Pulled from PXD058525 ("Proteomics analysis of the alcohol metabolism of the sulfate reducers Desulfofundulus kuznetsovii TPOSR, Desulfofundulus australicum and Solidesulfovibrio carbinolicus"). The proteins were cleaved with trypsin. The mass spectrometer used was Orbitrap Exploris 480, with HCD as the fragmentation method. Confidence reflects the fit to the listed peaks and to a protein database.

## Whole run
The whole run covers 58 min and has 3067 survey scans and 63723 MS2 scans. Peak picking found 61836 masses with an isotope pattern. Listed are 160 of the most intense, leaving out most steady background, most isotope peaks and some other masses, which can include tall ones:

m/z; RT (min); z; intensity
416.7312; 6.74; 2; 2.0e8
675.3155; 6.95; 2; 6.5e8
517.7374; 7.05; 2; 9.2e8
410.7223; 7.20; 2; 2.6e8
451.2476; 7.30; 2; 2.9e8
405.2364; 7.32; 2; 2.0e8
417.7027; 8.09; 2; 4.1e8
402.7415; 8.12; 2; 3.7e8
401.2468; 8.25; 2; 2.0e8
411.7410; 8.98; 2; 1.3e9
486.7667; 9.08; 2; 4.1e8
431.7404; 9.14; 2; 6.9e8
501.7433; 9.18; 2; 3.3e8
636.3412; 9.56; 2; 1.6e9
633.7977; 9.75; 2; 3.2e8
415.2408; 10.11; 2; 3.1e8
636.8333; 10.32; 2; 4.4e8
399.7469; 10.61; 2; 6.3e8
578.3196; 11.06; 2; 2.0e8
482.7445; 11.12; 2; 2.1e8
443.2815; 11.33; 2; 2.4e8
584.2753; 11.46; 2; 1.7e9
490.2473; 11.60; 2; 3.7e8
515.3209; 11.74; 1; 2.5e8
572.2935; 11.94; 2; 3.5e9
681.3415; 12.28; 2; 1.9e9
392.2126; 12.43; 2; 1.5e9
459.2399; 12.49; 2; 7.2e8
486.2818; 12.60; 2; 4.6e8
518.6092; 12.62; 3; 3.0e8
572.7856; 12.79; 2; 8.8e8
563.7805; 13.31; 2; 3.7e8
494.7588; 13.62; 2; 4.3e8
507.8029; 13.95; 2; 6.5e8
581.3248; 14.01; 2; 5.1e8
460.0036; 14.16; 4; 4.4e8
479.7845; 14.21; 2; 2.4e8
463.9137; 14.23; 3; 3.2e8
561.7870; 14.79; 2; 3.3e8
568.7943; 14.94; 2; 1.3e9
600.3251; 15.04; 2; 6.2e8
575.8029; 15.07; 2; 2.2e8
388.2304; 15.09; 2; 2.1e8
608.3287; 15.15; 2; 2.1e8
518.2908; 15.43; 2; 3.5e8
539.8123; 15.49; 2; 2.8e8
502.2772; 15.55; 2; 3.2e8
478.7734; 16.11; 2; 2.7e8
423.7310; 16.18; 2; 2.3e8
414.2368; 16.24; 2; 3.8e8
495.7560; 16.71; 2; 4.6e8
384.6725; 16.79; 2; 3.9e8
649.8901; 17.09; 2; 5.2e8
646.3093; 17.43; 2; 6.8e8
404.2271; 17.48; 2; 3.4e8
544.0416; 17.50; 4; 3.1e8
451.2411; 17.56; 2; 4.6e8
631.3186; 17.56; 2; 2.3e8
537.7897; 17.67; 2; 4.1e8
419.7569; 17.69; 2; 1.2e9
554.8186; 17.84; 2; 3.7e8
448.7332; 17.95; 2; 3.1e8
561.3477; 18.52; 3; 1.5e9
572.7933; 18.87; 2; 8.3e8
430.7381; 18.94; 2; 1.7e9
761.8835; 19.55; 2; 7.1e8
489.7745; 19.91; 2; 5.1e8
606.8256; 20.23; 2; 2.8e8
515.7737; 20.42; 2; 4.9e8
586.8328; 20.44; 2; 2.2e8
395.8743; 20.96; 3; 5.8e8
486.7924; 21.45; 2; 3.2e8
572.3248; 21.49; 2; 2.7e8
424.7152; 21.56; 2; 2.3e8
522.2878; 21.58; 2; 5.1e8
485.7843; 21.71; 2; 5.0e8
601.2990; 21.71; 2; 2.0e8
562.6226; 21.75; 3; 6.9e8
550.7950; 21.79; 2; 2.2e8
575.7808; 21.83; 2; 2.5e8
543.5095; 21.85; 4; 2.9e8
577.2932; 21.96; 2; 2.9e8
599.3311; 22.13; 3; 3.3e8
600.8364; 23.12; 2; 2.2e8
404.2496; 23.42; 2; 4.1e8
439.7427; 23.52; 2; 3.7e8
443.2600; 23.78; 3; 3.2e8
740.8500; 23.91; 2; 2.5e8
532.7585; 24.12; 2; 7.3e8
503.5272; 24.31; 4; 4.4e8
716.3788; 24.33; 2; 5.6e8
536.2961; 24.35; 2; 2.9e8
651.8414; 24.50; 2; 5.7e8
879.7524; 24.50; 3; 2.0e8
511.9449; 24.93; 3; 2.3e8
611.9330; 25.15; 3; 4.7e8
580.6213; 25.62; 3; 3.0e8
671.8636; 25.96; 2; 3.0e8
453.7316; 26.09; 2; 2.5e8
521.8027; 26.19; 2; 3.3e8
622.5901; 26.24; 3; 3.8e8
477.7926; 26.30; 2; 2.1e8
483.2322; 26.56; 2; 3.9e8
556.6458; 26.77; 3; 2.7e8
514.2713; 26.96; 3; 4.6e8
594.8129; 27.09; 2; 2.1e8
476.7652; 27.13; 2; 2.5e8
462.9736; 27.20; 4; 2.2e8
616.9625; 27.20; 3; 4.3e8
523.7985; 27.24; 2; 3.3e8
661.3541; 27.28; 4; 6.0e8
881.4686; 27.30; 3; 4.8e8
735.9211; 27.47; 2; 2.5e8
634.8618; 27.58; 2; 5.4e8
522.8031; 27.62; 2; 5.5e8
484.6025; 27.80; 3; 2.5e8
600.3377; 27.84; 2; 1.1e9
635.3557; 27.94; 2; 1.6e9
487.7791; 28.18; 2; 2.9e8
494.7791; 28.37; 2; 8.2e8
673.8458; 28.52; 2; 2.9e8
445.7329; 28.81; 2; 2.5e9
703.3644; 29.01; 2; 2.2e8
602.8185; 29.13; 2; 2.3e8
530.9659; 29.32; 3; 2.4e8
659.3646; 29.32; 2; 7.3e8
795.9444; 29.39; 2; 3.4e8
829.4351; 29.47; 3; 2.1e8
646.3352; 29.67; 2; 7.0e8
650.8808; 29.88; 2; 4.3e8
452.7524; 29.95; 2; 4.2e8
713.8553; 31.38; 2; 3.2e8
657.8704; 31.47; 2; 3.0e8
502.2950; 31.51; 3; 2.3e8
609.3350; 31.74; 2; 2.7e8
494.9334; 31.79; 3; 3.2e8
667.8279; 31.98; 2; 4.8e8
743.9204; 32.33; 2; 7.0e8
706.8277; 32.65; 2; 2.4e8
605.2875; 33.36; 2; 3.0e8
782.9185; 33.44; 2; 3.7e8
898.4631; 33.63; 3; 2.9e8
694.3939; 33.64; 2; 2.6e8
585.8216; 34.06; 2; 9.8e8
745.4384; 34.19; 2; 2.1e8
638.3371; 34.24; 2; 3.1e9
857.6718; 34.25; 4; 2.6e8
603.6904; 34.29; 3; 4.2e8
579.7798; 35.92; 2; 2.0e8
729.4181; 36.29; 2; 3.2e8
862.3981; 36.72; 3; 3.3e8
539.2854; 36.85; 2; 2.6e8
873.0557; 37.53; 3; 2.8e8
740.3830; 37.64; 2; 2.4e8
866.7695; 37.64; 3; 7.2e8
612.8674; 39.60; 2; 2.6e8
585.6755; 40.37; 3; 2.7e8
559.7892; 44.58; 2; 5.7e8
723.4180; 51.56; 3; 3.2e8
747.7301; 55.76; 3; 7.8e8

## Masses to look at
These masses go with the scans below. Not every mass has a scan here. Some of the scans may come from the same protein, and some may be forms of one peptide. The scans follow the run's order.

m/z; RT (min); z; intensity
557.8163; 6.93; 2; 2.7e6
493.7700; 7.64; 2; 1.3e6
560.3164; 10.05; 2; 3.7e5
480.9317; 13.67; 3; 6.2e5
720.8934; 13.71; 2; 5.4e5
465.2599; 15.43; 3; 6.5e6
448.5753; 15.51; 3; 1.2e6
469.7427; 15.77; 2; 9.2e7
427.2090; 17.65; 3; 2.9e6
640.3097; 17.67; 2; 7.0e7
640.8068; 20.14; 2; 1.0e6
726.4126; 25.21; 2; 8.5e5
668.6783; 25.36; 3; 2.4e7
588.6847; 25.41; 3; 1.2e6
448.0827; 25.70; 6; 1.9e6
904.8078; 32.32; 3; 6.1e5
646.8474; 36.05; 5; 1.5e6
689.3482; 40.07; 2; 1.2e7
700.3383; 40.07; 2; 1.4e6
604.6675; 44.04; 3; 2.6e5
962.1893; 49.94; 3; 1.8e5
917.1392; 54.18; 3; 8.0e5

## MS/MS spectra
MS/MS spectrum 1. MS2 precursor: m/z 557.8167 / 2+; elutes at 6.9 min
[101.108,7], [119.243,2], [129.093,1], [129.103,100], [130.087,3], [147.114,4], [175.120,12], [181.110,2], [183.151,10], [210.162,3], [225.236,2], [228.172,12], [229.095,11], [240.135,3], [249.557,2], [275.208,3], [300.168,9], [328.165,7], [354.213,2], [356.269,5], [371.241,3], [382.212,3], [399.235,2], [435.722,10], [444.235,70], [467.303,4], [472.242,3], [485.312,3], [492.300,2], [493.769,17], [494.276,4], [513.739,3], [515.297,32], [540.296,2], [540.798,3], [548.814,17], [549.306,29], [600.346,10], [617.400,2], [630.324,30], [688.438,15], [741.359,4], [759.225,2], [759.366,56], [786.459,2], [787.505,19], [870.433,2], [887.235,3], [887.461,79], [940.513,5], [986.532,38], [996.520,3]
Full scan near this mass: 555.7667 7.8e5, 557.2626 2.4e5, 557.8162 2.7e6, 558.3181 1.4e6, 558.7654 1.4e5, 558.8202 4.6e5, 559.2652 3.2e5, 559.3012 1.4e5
Assigned peaks: 175.120: y(1) +R; 371.241: y(3) +PV; 515.297: y(5) +GS; 630.324: y(6) +D; 759.366: y(7) +E; 887.461: y(8) +K; 444.235: y(8)^2; 986.532: y(9) +V; 493.769: y(9)^2; 228.172: b(2) +KV; 356.269: b(3) +K; 485.312: b(4) +E; 940.513: b(9); 354.213: y(3)-NH3; 741.359: y(7)-H2O; 870.433: y(8)-NH3; 435.722: y(8)-NH3^2; 210.162: b(2)-H2O; 467.303: b(4)-H2O; 101.108: a(1); 548.814: precursor-H2O^2; 549.306: precursor-NH3^2; 472.242: VKED internal
Top candidate: KVKEDGSPVR
Probability: 0.99
Alternatives: -
Protein: Uncharacterized protein (C3Y92_13795, A0A4P6HM06, Solidesulfovibrio carbinolicus)
Likely interfering peptide: GGNVVAVDKKK, charge 2, m/z 557.84; its peaks: 147.114: y(1); 229.095: b(3); 275.208: y(2); 328.165: b(4); 617.400: y(5); 688.438: y(6); 787.505: y(7)

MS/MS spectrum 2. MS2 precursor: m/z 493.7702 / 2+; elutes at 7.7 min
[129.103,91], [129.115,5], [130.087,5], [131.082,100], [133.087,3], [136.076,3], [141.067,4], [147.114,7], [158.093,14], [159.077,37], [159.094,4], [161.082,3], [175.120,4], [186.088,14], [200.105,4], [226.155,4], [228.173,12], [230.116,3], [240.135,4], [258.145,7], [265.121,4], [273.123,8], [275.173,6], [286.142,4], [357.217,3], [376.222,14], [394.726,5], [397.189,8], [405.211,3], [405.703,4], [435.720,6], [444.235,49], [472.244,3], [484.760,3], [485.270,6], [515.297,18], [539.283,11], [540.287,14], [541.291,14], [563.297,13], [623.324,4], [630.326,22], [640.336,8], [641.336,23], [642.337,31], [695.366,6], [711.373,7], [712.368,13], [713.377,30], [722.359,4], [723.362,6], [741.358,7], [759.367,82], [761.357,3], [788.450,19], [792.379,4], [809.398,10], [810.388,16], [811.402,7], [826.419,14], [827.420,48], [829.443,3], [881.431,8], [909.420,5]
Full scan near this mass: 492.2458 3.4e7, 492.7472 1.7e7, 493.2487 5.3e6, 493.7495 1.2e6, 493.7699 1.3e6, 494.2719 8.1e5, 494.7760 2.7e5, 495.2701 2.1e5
Relative to scan 1, the neutral mass is about 128.09 Da lighter. Shared peaks include scan 1's y(1), y(5), y(6), y(7) and y(8)^2. Shifted by that mass: that scan's b(3) to 228.173 (b(2) here), b(4) to 357.217 (b(3) here).
Assigned peaks: 175.120: y(1) +R; 515.297: y(5); 630.326: y(6) +D; 759.367: y(7) +E; 444.235: y(8)^2 +K; 228.173: b(2) +VK; 357.217: b(3) +E; 472.244: b(4) +D; 158.093: y(1)-NH3; 741.358: y(7)-H2O; 435.720: y(8)-NH3^2; 484.760: precursor-H2O^2; 129.115: imm. R
Top candidate: VKEDGSPVR
Probability: 0.99
Alternatives: -
Protein: Uncharacterized protein (C3Y92_13795, A0A4P6HM06, Solidesulfovibrio carbinolicus)

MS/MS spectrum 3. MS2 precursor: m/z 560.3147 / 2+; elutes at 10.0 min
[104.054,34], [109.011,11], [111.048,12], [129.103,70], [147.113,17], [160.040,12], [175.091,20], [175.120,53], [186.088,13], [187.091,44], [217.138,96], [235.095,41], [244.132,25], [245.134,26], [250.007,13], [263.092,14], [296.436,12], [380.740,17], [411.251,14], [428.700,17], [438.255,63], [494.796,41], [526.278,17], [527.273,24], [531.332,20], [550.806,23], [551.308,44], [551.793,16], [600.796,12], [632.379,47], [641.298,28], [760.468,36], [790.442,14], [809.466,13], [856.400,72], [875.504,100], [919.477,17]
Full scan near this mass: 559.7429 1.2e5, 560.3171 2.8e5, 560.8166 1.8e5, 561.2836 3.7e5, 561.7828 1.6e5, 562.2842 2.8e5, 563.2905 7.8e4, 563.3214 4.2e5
Assigned peaks: 175.120: y(1) +R; 531.332: y(4) +KLD; 632.379: y(5) +T; 760.468: y(6) +K; 380.740: y(6)^2; 875.504: y(7) +D; 438.255: y(7)^2; 494.796: y(8)^2 +I; 245.134: b(2) +MI; 217.138: a(2); 551.308: precursor-H2O^2; 244.132: DK internal; 104.054: imm. M
Top candidate: MIDKTKLDR
Probability: 0.99
Alternatives: -
Protein: Uncharacterized protein (C3Y92_13795, A0A4P6HM06, Solidesulfovibrio carbinolicus)

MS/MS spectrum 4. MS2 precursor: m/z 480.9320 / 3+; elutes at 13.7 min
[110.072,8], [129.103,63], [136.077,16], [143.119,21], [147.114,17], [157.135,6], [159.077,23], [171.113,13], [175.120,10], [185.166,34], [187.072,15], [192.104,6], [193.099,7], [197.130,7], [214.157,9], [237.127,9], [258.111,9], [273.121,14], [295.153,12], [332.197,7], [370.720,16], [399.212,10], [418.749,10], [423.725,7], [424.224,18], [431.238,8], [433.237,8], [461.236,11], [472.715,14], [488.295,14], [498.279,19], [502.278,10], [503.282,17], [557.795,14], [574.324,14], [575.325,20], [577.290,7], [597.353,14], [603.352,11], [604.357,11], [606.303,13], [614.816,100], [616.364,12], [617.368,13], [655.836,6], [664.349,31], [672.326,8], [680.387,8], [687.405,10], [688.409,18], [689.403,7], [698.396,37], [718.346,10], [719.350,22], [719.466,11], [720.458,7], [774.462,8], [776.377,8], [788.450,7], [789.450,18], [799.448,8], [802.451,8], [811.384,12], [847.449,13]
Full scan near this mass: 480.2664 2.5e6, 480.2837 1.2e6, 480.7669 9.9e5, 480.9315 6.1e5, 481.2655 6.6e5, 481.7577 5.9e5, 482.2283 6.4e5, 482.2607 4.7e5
Assigned peaks: 175.120: y(1) +R; 680.387: y(6); 418.749: y(7)^2 +R; 557.795: y(9)^2 +YD; 614.816: y(10)^2 +N; 664.349: y(11)^2 +V; 577.290: b(10)^2; 606.303: y(10)-NH3^2; 655.836: y(11)-NH3^2; 185.166: a(2); 110.072: imm. H; 136.077: imm. Y
Top candidate: LVNYDRPASHLR
Probability: 0.95
Alternatives: -
Protein: Small mechanosensitive ion channel (C3Y92_04385, A0A4P6HKU1, Solidesulfovibrio carbinolicus)

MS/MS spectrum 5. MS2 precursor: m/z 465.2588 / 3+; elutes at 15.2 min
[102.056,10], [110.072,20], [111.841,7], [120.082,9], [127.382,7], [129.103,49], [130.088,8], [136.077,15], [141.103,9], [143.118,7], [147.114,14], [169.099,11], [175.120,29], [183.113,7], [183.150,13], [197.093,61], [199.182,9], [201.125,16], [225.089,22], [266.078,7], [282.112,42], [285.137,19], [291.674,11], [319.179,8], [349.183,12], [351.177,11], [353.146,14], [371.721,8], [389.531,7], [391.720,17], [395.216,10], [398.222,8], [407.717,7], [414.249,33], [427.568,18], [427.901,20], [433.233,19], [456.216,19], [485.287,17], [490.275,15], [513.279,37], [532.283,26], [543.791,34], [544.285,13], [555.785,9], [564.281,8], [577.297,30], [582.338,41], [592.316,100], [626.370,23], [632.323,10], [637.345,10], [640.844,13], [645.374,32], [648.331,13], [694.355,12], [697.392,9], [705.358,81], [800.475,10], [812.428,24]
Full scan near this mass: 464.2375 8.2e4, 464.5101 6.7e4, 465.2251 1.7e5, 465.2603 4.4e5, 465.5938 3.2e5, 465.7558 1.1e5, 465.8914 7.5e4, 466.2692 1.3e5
Assigned peaks: 175.120: y(1) +R; 414.249: y(4) +PAA; 485.287: y(5) +A; 582.338: y(6) +P; 291.674: y(6)^2; 349.183: y(7)^2 +D; 513.279: b(5); 626.370: b(6) +L; 697.392: b(7) +A; 812.428: b(8) +D; 102.056: imm. E
Top candidate: RAEGVLADPAPAAR
Probability: 0.99
Alternatives: -
Protein: Small mechanosensitive ion channel (C3Y92_04385, A0A4P6HKU1, Solidesulfovibrio carbinolicus)

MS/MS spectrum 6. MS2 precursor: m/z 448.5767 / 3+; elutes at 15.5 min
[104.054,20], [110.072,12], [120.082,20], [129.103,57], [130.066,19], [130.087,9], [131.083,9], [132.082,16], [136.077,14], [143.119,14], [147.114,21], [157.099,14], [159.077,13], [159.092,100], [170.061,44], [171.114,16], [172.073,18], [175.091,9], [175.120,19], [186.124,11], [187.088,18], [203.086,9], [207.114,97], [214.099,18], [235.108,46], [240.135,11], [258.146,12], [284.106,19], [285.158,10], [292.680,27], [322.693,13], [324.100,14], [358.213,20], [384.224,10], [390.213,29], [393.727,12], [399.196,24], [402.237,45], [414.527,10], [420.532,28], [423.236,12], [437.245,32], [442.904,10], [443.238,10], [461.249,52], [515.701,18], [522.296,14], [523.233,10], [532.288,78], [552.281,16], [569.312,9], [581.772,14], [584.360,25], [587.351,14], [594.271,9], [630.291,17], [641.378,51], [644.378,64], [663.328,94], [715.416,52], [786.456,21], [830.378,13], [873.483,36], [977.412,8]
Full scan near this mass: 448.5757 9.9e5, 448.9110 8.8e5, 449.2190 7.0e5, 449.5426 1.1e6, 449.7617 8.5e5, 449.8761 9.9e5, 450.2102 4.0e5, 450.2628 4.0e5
Assigned peaks: 147.114: y(1) +K; 402.237: y(4) +PSA; 587.351: y(6) +GK; 644.378: y(7) +G; 322.693: y(7)^2; 715.416: y(8) +A; 358.213: y(8)^2; 786.456: y(9) +A; 393.727: y(9)^2; 873.483: y(10) +S; 437.245: y(10)^2; 522.296: y(12)^2 +GL; 129.103: y(1)-H2O; 130.087: y(1)-NH3; 384.224: y(4)-H2O; 284.106: b(2)-NH3; 442.904: precursor-NH3^3; 240.135: GLS-H2O internal; 258.146: GLS internal; 285.158: NGL internal; 159.092: imm. W; 443.238: precursor-NH3^3 13C
Top candidate: WNGLSAAGGKPSAK
Probability: 0.99
Alternatives: -
Protein: Superoxide dismutase (C3Y92_01980, A0A4P6HH44, Solidesulfovibrio carbinolicus)

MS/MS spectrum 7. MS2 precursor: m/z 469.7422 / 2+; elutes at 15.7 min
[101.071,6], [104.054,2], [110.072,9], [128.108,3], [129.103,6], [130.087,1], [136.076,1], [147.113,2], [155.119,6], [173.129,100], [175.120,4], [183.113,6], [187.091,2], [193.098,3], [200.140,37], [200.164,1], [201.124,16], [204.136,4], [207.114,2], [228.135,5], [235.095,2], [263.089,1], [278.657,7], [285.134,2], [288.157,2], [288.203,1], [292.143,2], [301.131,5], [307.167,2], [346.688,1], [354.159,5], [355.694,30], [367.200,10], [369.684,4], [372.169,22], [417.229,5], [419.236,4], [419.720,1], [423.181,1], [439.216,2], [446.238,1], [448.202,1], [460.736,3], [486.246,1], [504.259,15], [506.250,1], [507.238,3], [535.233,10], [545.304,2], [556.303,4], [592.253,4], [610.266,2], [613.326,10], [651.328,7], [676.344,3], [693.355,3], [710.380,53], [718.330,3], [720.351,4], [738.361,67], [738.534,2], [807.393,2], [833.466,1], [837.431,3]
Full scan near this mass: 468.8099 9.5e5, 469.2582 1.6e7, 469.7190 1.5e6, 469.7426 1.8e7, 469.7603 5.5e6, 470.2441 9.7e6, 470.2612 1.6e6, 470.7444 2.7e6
Assigned peaks: 147.113: y(1) +K; 204.136: y(2) +G; 367.200: y(3) +Y; 504.259: y(4) +H; 651.328: y(5) +F; 738.361: y(6) +S; 369.684: y(6)^2; 837.431: y(7) +V; 201.124: b(2) +TV; 288.157: b(3) +S; 129.103: y(1)-H2O; 130.087: y(1)-NH3; 486.246: y(4)-H2O; 720.351: y(6)-H2O; 183.113: b(2)-H2O; 173.129: a(2); 460.736: precursor-H2O^2; 285.134: FH internal; 301.131: HY internal; 354.159: SFH-H2O internal; 372.169: SFH internal; 448.202: FHY internal; 535.233: SFHY internal; 110.072: imm. H; 136.076: imm. Y
Top candidate: TVSFHYGK
Probability: 0.99
Alternatives: -
Protein: Superoxide dismutase (C3Y92_01980, A0A4P6HH44, Solidesulfovibrio carbinolicus)
Likely interfering peptide: MMMVGNQK, charge 2, m/z 469.72; its peaks: 263.089: b(2); 446.238: y(4); 545.304: y(5); 676.344: y(6); 807.393: y(7)

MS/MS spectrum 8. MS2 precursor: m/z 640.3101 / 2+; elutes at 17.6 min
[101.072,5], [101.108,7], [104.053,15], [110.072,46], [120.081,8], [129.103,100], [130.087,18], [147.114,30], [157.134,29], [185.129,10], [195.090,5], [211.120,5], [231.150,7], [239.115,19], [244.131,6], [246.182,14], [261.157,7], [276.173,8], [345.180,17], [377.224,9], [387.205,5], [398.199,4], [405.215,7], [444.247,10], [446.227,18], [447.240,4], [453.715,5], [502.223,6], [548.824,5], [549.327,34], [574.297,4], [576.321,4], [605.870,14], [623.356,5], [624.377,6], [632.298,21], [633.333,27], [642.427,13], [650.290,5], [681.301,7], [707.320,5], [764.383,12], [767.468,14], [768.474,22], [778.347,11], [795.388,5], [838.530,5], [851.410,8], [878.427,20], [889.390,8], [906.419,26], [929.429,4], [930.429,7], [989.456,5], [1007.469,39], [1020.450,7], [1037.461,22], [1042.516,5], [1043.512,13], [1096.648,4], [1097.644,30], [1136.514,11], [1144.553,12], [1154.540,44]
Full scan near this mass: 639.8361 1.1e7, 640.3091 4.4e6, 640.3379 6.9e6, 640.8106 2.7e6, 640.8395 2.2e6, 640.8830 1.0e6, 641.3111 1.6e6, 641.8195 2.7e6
Assigned peaks: 147.114: y(1) +K; 261.157: y(2) +N; 446.227: y(4) +NA; 239.115: b(2) +HT; 129.103: y(1)-H2O; 130.087: y(1)-NH3; 244.131: y(2)-NH3; 930.429: b(8)-H2O; 211.120: a(2); 101.108: imm. K; 110.072: imm. H; 120.081: imm. F
Top candidate: HTLGYFDNANK
Probability: 0.90
Alternatives: -
Protein: Superoxide dismutase (C3Y92_01980, A0A4P6HH44, Solidesulfovibrio carbinolicus)

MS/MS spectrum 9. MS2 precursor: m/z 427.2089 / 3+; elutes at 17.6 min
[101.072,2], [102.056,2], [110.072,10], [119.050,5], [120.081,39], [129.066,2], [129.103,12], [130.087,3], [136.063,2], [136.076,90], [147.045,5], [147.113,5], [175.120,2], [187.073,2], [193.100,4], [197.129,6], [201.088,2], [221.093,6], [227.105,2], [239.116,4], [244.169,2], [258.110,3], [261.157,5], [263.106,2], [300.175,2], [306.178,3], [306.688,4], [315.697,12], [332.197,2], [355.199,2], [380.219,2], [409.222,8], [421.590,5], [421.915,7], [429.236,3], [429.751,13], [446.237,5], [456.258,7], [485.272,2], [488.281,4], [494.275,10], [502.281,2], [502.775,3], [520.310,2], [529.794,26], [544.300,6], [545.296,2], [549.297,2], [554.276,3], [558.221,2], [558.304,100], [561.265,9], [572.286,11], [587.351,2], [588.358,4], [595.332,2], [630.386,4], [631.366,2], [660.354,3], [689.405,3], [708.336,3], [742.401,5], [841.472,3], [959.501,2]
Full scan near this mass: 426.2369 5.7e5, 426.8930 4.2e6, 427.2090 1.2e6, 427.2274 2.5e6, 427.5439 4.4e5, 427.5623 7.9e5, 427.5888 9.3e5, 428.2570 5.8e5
Same neutral mass as scan 8, at another charge and at about the same time. Shared peaks include scan 8's b(2), y(1), y(2) and y(4).
Assigned peaks: 147.113: y(1) +K; 261.157: y(2) +N; 332.197: y(3) +A; 446.237: y(4) +N; 561.265: y(5) +D; 708.336: y(6) +F; 239.116: b(2) +HT; 409.222: b(4) +LG; 572.286: b(5) +Y; 129.103: y(1)-H2O; 130.087: y(1)-NH3; 554.276: b(5)-H2O; 110.072: imm. H; 120.081: imm. F; 136.076: imm. Y
Top candidate: HTLGYFDNANK
Probability: 0.99
Alternatives: -
Protein: Superoxide dismutase (C3Y92_01980, A0A4P6HH44, Solidesulfovibrio carbinolicus)

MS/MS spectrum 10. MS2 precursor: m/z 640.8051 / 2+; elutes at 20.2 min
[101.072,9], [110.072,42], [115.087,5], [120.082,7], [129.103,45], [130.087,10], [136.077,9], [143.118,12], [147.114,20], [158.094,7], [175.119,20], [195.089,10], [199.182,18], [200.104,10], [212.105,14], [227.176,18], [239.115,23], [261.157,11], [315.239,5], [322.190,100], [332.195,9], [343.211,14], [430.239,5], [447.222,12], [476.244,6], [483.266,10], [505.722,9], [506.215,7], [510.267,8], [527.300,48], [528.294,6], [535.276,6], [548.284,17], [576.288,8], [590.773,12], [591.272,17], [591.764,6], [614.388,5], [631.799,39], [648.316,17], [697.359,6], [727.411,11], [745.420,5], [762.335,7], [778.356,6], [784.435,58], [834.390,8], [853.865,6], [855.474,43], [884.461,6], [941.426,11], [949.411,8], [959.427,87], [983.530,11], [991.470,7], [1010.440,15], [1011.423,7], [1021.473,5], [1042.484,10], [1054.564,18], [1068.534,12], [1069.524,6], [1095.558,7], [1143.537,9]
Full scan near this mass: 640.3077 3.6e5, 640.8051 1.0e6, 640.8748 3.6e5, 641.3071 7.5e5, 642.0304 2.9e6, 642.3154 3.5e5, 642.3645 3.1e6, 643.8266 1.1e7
Against scan 8, the neutral mass is about 0.99 Da heavier. The peaks in common include that scan's b(2), y(1) and y(2). Moved by the same mass: scan 8's y(4) to 447.222.
Assigned peaks: 147.114: y(1) +K; 261.157: y(2) +N; 332.195: y(3) +A; 447.222: y(4) +N[Deamidated]; 1042.484: y(9); 1143.537: y(10) +T; 239.115: b(2) +HT; 834.390: b(7); 949.411: b(8) +N[Deamidated]; 129.103: y(1)-H2O; 130.087: y(1)-NH3; 631.799: precursor-H2O^2; 110.072: imm. H; 120.082: imm. F; 136.077: imm. Y
Top candidate: HTLGYFDN[Deamidated]ANK
Probability: 0.80
Alternatives: -
Protein: Superoxide dismutase (C3Y92_01980, A0A4P6HH44, Solidesulfovibrio carbinolicus), if the peptide is right

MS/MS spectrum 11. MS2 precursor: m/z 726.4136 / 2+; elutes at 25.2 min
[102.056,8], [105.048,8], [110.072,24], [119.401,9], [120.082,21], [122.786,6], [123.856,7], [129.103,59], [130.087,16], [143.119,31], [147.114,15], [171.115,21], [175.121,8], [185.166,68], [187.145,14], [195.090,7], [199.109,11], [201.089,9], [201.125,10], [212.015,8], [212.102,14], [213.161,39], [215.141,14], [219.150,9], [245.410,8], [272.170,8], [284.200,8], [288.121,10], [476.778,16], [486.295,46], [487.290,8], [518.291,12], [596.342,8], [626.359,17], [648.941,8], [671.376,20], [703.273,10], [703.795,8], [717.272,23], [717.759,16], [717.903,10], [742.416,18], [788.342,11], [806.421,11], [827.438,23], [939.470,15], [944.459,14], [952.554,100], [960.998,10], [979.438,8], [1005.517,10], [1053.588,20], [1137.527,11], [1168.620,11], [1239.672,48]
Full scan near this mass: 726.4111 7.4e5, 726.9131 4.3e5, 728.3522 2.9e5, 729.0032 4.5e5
Assigned peaks: 147.114: y(1) +K; 486.295: y(4) +PLE; 671.376: y(6) +GQ; 742.416: y(7) +A; 952.554: y(9) +PL; 476.778: y(9)^2; 1053.588: y(10) +T; 1168.620: y(11) +D; 1239.672: y(12) +A; 213.161: b(2) +LV; 284.200: b(3) +A; 129.103: y(1)-H2O; 130.087: y(1)-NH3; 596.342: y(5)-H2O; 518.291: y(10)-H2O^2; 185.166: a(2); 717.903: precursor-NH3^2; 143.119: VA-CO internal; 171.115: VA internal; 199.109: TP internal; 288.121: ADT internal; 102.056: imm. E
Top candidate: LVADTPLAGQPLEK
Probability: 0.99
Alternatives: -
Protein: Superoxide dismutase (C3Y92_01980, A0A4P6HH44, Solidesulfovibrio carbinolicus)

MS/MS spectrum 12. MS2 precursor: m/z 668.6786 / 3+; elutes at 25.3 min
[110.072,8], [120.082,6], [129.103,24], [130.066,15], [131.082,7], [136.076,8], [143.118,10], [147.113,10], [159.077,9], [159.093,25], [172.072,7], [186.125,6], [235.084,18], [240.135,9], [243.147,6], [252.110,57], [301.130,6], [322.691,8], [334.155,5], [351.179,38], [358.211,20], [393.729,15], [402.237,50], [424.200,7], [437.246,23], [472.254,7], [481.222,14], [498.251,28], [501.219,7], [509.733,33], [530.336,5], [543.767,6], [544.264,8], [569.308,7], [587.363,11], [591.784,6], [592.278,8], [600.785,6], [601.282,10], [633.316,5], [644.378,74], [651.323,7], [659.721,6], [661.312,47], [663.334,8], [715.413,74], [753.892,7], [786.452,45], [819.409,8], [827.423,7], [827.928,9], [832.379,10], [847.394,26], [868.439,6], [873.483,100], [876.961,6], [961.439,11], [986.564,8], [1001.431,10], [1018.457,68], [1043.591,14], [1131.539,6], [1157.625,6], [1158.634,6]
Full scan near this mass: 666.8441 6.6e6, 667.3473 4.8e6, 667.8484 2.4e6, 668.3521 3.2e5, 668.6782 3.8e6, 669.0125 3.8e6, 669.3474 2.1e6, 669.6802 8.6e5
Against scan 6, this peptide measures about 660.31 Da heavier. Recurring here: that scan's y(7), y(7)^2, y(8), y(8)^2, y(9), y(9)^2, y(10) and y(10)^2.
Assigned peaks: 147.113: y(1) +K; 402.237: y(4) +PSA; 530.336: y(5) +K; 644.378: y(7) +GG; 322.691: y(7)^2; 715.413: y(8) +A; 358.211: y(8)^2; 786.452: y(9) +A; 393.729: y(9)^2; 873.483: y(10) +S; 437.246: y(10)^2; 986.564: y(11) +L; 1043.591: y(12) +G; 1157.625: y(13) +N; 753.892: y(15)^2 +YW; 827.423: y(16)^2 +F; 876.961: y(17)^2 +V; 252.110: b(2) +NH; 351.179: b(3) +V; 498.251: b(4) +F; 661.312: b(5) +Y; 847.394: b(6) +W; 424.200: b(6)^2; 961.439: b(7) +N; 481.222: b(7)^2; 1018.457: b(8) +G; 509.733: b(8)^2; 1131.539: b(9) +L; 129.103: y(1)-H2O; 235.084: b(2)-NH3; 334.155: b(3)-NH3; 1001.431: b(8)-NH3; 501.219: b(8)-NH3^2; 600.785: b(10)-H2O^2; 601.282: b(10)-NH3^2; 633.316: a(5); 131.082: SA-CO internal; 159.077: SA internal; 172.072: NG internal; 186.125: GK internal; 243.147: GGK internal; 301.130: WN internal; 110.072: imm. H; 120.082: imm. F; 136.076: imm. Y; 159.093: imm. W; 827.928: y(16)^2 13C; 1158.634: y(13) 13C
Top candidate: NHVFYWNGLSAAGGKPSAK
Probability: 0.99
Alternatives: -
Protein: Superoxide dismutase (C3Y92_01980, A0A4P6HH44, Solidesulfovibrio carbinolicus)

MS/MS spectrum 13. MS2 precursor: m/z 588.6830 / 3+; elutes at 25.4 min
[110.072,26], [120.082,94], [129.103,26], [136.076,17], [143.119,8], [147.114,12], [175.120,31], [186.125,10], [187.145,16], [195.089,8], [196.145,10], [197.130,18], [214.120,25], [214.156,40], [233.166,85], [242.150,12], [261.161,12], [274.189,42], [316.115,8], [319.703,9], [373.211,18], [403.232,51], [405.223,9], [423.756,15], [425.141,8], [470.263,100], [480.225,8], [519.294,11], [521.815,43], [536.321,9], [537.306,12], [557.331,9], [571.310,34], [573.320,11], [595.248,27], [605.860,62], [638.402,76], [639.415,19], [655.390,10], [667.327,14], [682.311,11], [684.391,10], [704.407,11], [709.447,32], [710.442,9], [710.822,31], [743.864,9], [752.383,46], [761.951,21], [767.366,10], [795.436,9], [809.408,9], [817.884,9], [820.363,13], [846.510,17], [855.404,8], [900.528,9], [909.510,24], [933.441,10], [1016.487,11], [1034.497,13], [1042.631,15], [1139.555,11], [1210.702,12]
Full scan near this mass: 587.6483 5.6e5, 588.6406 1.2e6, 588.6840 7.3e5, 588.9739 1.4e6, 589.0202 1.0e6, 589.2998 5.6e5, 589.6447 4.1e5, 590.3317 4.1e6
Assigned peaks: 175.120: y(1) +R; 274.189: y(2) +V; 638.402: y(6); 319.703: y(6)^2; 709.447: y(7) +A; 846.510: y(8) +H; 423.756: y(8)^2; 1042.631: y(10) +PV; 521.815: y(10)^2; 557.331: y(11)^2 +A; 1210.702: y(12) +P; 605.860: y(12)^2; 655.390: y(13)^2 +V; 761.951: y(15)^2 +VN; 242.150: b(2) +QI; 536.321: b(5)-H2O; 537.306: b(5)-NH3; 704.407: b(7)-H2O; 900.528: b(9)-H2O; 519.294: b(10)-H2O^2; 214.156: a(2); 573.320: PAPVHA internal; 110.072: imm. H
Top candidate: QIVNVPAPVHAPPVAVR
Probability: 0.99
Alternatives: -
Protein: Small mechanosensitive ion channel (C3Y92_04385, A0A4P6HKU1, Solidesulfovibrio carbinolicus)

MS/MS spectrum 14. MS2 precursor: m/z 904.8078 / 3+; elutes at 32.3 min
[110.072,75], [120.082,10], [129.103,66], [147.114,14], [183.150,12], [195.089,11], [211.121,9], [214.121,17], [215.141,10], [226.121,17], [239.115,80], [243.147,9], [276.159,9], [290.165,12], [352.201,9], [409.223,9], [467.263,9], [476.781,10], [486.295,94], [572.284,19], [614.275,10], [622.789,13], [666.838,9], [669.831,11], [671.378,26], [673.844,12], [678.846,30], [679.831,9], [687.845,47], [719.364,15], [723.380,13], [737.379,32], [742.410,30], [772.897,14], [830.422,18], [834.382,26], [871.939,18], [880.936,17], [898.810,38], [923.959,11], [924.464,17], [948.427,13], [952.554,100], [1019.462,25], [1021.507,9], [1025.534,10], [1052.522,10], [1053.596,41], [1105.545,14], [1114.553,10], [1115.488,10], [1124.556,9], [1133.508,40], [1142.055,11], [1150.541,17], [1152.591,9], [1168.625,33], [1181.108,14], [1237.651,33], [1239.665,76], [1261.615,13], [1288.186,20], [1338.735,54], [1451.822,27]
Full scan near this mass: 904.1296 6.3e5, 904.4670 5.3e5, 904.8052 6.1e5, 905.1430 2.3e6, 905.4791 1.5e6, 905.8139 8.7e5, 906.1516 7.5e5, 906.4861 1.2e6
Against scan 11, this peptide measures about 1260.59 Da heavier. Shared peaks include that scan's y(4), y(6), y(7), y(9), y(9)^2, y(10), y(11) and y(12).
Assigned peaks: 147.114: y(1) +K; 276.159: y(2) +E; 486.295: y(4) +PL; 671.378: y(6) +GQ; 742.410: y(7) +A; 952.554: y(9) +PL; 476.781: y(9)^2; 1053.596: y(10) +T; 1168.625: y(11) +D; 1239.665: y(12) +A; 1338.735: y(13) +V; 1451.822: y(14) +L; 1152.591: y(21)^2; 1181.108: y(22)^2 +G; 1237.651: y(23)^2 +L; 1288.186: y(24)^2 +T; 239.115: b(2) +HT; 352.201: b(3) +L; 409.223: b(4) +G; 572.284: b(5) +Y; 719.364: b(6) +F; 834.382: b(7) +D; 948.427: b(8) +N; 1019.462: b(9) +A; 1133.508: b(10) +N; 1261.615: b(11) +K; 687.845: b(12)^2 +L; 737.379: b(13)^2 +V; 772.897: b(14)^2 +A; 830.422: b(15)^2 +D; 880.936: b(16)^2 +T; 1021.507: b(19)^2 +PLA; 129.103: y(1)-H2O; 1115.488: b(10)-H2O; 622.789: b(11)-NH3^2; 678.846: b(12)-H2O^2; 871.939: b(16)-H2O^2; 1105.545: b(21)-NH3^2; 211.121: a(2); 898.810: precursor-H2O^3; 215.141: TL internal; 226.121: QP internal; 243.147: NK internal; 467.263: PLAGQ internal; 110.072: imm. H; 120.082: imm. F
Top candidate: HTLGYFDNANKLVADTPLAGQPLEK
Probability: 0.99
Alternatives: -
Protein: Superoxide dismutase (C3Y92_01980, A0A4P6HH44, Solidesulfovibrio carbinolicus)

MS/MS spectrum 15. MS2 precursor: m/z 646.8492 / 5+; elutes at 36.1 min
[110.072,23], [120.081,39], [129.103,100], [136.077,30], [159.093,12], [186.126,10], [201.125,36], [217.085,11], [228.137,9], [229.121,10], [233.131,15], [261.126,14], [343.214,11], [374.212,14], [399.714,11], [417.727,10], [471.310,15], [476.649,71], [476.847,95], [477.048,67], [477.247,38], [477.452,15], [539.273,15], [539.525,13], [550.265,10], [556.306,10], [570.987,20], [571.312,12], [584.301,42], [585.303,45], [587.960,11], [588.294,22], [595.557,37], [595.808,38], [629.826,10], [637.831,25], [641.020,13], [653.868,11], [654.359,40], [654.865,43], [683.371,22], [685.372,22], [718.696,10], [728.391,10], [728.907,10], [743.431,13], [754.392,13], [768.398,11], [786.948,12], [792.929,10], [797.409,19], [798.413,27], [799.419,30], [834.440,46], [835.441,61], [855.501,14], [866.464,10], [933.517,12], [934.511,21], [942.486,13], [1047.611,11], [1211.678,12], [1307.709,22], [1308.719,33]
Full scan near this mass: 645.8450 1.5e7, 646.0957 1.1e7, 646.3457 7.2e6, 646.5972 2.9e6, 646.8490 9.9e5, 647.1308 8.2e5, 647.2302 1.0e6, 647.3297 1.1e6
Assigned peaks: no assignments
Top candidate: unknown

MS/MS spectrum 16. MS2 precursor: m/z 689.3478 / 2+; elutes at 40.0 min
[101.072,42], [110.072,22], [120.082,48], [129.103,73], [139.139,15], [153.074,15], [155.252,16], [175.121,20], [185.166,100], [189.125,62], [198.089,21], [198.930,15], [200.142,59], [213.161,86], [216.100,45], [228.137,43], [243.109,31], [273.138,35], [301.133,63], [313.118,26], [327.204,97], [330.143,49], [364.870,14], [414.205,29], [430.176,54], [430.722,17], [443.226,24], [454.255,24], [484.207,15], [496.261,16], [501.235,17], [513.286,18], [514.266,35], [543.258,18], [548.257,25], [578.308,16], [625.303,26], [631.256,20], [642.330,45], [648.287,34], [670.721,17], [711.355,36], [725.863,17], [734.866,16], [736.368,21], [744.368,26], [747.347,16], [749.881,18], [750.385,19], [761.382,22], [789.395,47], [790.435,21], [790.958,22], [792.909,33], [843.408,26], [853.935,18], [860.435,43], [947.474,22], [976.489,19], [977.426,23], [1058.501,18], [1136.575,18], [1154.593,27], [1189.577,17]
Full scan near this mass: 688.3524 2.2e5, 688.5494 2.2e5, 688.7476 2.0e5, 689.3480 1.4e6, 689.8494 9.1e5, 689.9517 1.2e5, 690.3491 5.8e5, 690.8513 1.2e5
Assigned peaks: 189.125: y(2) +LG; 736.368: y(7); 213.161: b(2) +LV; 327.204: b(3) +N; 513.286: b(4) +W; 642.330: b(5) +E; 789.395: b(6) +F; 860.435: b(7) +A; 947.474: b(8) +S; 1189.577: b(10) +QN; 414.205: y(4)-NH3; 501.235: y(5)-NH3; 496.261: b(4)-NH3; 625.303: b(5)-NH3; 843.408: b(7)-NH3; 1058.501: b(9)-NH3; 185.166: a(2); 330.143: SQN internal; 430.176: NWE internal; 443.226: SQNL internal; 101.072: imm. Q; 120.082: imm. F
Top candidate: LVNWEFASQNLG
Probability: 0.99
Alternatives: -
Protein: Superoxide dismutase (C3Y92_01980, A0A4P6HH44, Solidesulfovibrio carbinolicus)

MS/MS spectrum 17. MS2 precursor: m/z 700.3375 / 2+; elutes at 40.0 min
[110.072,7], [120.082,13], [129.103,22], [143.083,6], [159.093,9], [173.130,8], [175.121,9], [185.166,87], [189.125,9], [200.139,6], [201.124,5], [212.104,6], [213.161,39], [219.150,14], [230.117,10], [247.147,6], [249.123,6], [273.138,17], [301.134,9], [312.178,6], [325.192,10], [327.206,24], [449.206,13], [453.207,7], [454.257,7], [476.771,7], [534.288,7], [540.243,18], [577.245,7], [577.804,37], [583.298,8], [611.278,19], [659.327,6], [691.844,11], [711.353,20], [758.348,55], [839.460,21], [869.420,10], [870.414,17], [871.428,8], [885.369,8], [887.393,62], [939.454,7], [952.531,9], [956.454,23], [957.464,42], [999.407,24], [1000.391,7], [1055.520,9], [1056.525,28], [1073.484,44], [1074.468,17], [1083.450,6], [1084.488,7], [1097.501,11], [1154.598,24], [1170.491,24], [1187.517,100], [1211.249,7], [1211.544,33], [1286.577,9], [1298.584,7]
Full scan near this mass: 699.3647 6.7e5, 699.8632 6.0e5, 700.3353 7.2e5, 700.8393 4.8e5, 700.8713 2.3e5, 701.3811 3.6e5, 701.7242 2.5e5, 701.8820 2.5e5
Assigned peaks: no assignments
Top candidate: not identified

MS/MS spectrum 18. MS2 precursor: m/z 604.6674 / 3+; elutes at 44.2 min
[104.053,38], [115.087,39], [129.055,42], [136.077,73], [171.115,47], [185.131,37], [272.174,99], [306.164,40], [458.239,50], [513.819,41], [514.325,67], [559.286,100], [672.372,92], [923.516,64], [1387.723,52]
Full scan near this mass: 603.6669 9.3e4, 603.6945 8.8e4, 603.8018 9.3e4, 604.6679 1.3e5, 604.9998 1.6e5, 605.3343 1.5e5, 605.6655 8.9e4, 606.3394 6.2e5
Assigned peaks: 272.174: y(2) +PR; 458.239: y(4) +GE; 559.286: y(5) +T; 672.372: y(6) +L; 171.115: b(2) +LG; 185.131: AL internal; 104.053: imm. M
Top candidate: LGAGQIVGEMALLTGEPR
Probability: 0.90
Alternatives: -
Protein: Small mechanosensitive ion channel (C3Y92_04385, A0A4P6HKU1, Solidesulfovibrio carbinolicus)

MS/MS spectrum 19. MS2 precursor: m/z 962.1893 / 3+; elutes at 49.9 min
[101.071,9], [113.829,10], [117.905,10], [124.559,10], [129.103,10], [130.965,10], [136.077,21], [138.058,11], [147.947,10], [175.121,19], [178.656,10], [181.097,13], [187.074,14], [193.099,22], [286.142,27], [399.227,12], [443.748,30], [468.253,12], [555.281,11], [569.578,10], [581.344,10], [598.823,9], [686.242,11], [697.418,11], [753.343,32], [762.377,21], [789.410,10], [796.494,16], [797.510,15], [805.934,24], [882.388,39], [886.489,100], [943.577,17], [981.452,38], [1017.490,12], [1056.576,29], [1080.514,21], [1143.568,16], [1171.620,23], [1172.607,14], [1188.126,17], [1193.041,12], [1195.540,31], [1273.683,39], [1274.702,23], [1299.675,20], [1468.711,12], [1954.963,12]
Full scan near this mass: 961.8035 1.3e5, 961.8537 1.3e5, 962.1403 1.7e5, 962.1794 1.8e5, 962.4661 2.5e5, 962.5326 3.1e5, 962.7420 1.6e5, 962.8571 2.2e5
Assigned peaks: 175.121: y(1) +R; 886.489: y(8); 443.748: y(8)^2; 1056.576: y(10) +GL; 1171.620: y(11) +D; 1299.675: y(12) +Q; 805.934: y(15)^2 +PTL; 697.418: b(7); 796.494: b(8) +V; 943.577: b(9) +F; 1273.683: b(13); 399.227: y(4)-NH3; 286.142: DAV internal; 555.281: PTLQD internal; 101.071: imm. Q
Top candidate: KGLLDAVVFSGGEPTLQDGLPEMLAAVR at M+1
Probability: 0.90
Alternatives: -
Protein: Anaerobic ribonucleoside-triphosphate reductase activating protein (C3Y92_00995, A0A4P6HJC1, Solidesulfovibrio carbinolicus)

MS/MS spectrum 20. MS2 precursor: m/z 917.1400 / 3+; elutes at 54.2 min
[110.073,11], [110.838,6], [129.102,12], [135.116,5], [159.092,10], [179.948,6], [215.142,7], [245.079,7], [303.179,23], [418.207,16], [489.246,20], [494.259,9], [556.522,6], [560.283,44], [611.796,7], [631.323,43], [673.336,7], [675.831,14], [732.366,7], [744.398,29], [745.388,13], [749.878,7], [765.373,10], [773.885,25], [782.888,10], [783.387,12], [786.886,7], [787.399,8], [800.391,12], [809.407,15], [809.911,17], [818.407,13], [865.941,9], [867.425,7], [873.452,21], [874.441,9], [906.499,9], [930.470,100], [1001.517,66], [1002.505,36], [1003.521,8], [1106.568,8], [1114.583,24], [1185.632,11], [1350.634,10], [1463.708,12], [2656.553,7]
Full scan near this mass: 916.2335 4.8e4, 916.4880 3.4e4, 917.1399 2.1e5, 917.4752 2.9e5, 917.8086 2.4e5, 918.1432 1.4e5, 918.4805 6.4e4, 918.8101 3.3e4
Assigned peaks: 303.179: y(3) +AGR; 418.207: y(4) +D; 489.246: y(5) +A; 560.283: y(6) +A; 631.323: y(7) +A; 744.398: y(8) +L; 873.452: y(9) +E; 930.470: y(10) +G; 1001.517: y(11) +A; 1114.583: y(12) +L; 1185.632: y(13) +A; 906.499: b(8); 1106.568: b(10) +AE; 1350.634: b(12) +DE; 675.831: b(12)^2; 1463.708: b(13) +L; 732.366: b(13)^2; 782.888: b(14)^2 +T; 818.407: b(15)^2 +A; 773.885: b(14)-H2O^2; 809.407: b(15)-H2O^2; 865.941: b(16)-H2O^2; 215.142: LT internal; 245.079: ED internal; 110.073: imm. H; 159.092: imm. W; 783.387: b(14)^2 13C; 809.911: b(15)-H2O^2 13C
Top candidate: TTWHPGLLAEDELTALAGELAAADAGR
Probability: 0.99
Alternatives: -
Protein: Anaerobic ribonucleoside-triphosphate reductase activating protein (C3Y92_00995, A0A4P6HJC1, Solidesulfovibrio carbinolicus)

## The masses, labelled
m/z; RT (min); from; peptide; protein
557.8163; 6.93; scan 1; KVKEDGSPVR; Uncharacterized protein (A0A4P6HM06)
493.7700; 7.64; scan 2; VKEDGSPVR; Uncharacterized protein (A0A4P6HM06)
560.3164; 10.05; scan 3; MIDKTKLDR; Uncharacterized protein (A0A4P6HM06)
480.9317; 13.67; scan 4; LVNYDRPASHLR; Small mechanosensitive ion channel (A0A4P6HKU1)
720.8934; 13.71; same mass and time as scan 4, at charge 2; LVNYDRPASHLR; Small mechanosensitive ion channel (A0A4P6HKU1)
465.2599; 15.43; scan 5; RAEGVLADPAPAAR; Small mechanosensitive ion channel (A0A4P6HKU1)
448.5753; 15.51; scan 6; WNGLSAAGGKPSAK; Superoxide dismutase (A0A4P6HH44)
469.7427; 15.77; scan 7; TVSFHYGK; Superoxide dismutase (A0A4P6HH44)
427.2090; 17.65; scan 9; HTLGYFDNANK; Superoxide dismutase (A0A4P6HH44)
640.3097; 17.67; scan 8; HTLGYFDNANK; Superoxide dismutase (A0A4P6HH44)
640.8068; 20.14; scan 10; HTLGYFDN[Deamidated]ANK (uncertain); Superoxide dismutase (A0A4P6HH44), if the peptide is right
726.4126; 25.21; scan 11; LVADTPLAGQPLEK; Superoxide dismutase (A0A4P6HH44)
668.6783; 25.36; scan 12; NHVFYWNGLSAAGGKPSAK; Superoxide dismutase (A0A4P6HH44)
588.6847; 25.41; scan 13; QIVNVPAPVHAPPVAVR; Small mechanosensitive ion channel (A0A4P6HKU1)
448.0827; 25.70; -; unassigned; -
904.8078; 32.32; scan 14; HTLGYFDNANKLVADTPLAGQPLEK; Superoxide dismutase (A0A4P6HH44)
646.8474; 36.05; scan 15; unassigned; -
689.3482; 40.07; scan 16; LVNWEFASQNLG; Superoxide dismutase (A0A4P6HH44)
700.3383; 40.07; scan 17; unassigned; -
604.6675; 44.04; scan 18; LGAGQIVGEMALLTGEPR; Small mechanosensitive ion channel (A0A4P6HKU1)
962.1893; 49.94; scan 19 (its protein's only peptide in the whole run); KGLLDAVVFSGGEPTLQDGLPEMLAAVR at M+1; Anaerobic ribonucleoside-triphosphate reductase activating protein (A0A4P6HJC1) (rests on one peptide)
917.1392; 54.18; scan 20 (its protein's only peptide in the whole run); TTWHPGLLAEDELTALAGELAAADAGR; Anaerobic ribonucleoside-triphosphate reductase activating protein (A0A4P6HJC1) (rests on one peptide)

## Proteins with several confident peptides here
- Scans 1, 2 and 3: 3 peptides of Uncharacterized protein (C3Y92_13795, A0A4P6HM06, Solidesulfovibrio carbinolicus). These scans cover residues 1-9 and 99-108 of its 139 residues.
- Scans 4, 5, 13 and 18: 4 peptides of Small mechanosensitive ion channel (C3Y92_04385, A0A4P6HKU1, Solidesulfovibrio carbinolicus). These scans cover residues 229-257, 266-279 and 412-429 of its 498 residues.
- Scans 6, 7, 8, 9, 11, 12, 14 and 16: 7 peptides of Superoxide dismutase (C3Y92_01980, A0A4P6HH44, Solidesulfovibrio carbinolicus). These scans cover residues 59-91, 114-132 and 222-233 of its 233 residues. Scan 10 may belong here too.
- Scans 19 and 20: 2 peptides of Anaerobic ribonucleoside-triphosphate reductase activating protein (C3Y92_00995, A0A4P6HJC1, Solidesulfovibrio carbinolicus). These scans cover residues 64-91 and 161-187 of its 232 residues.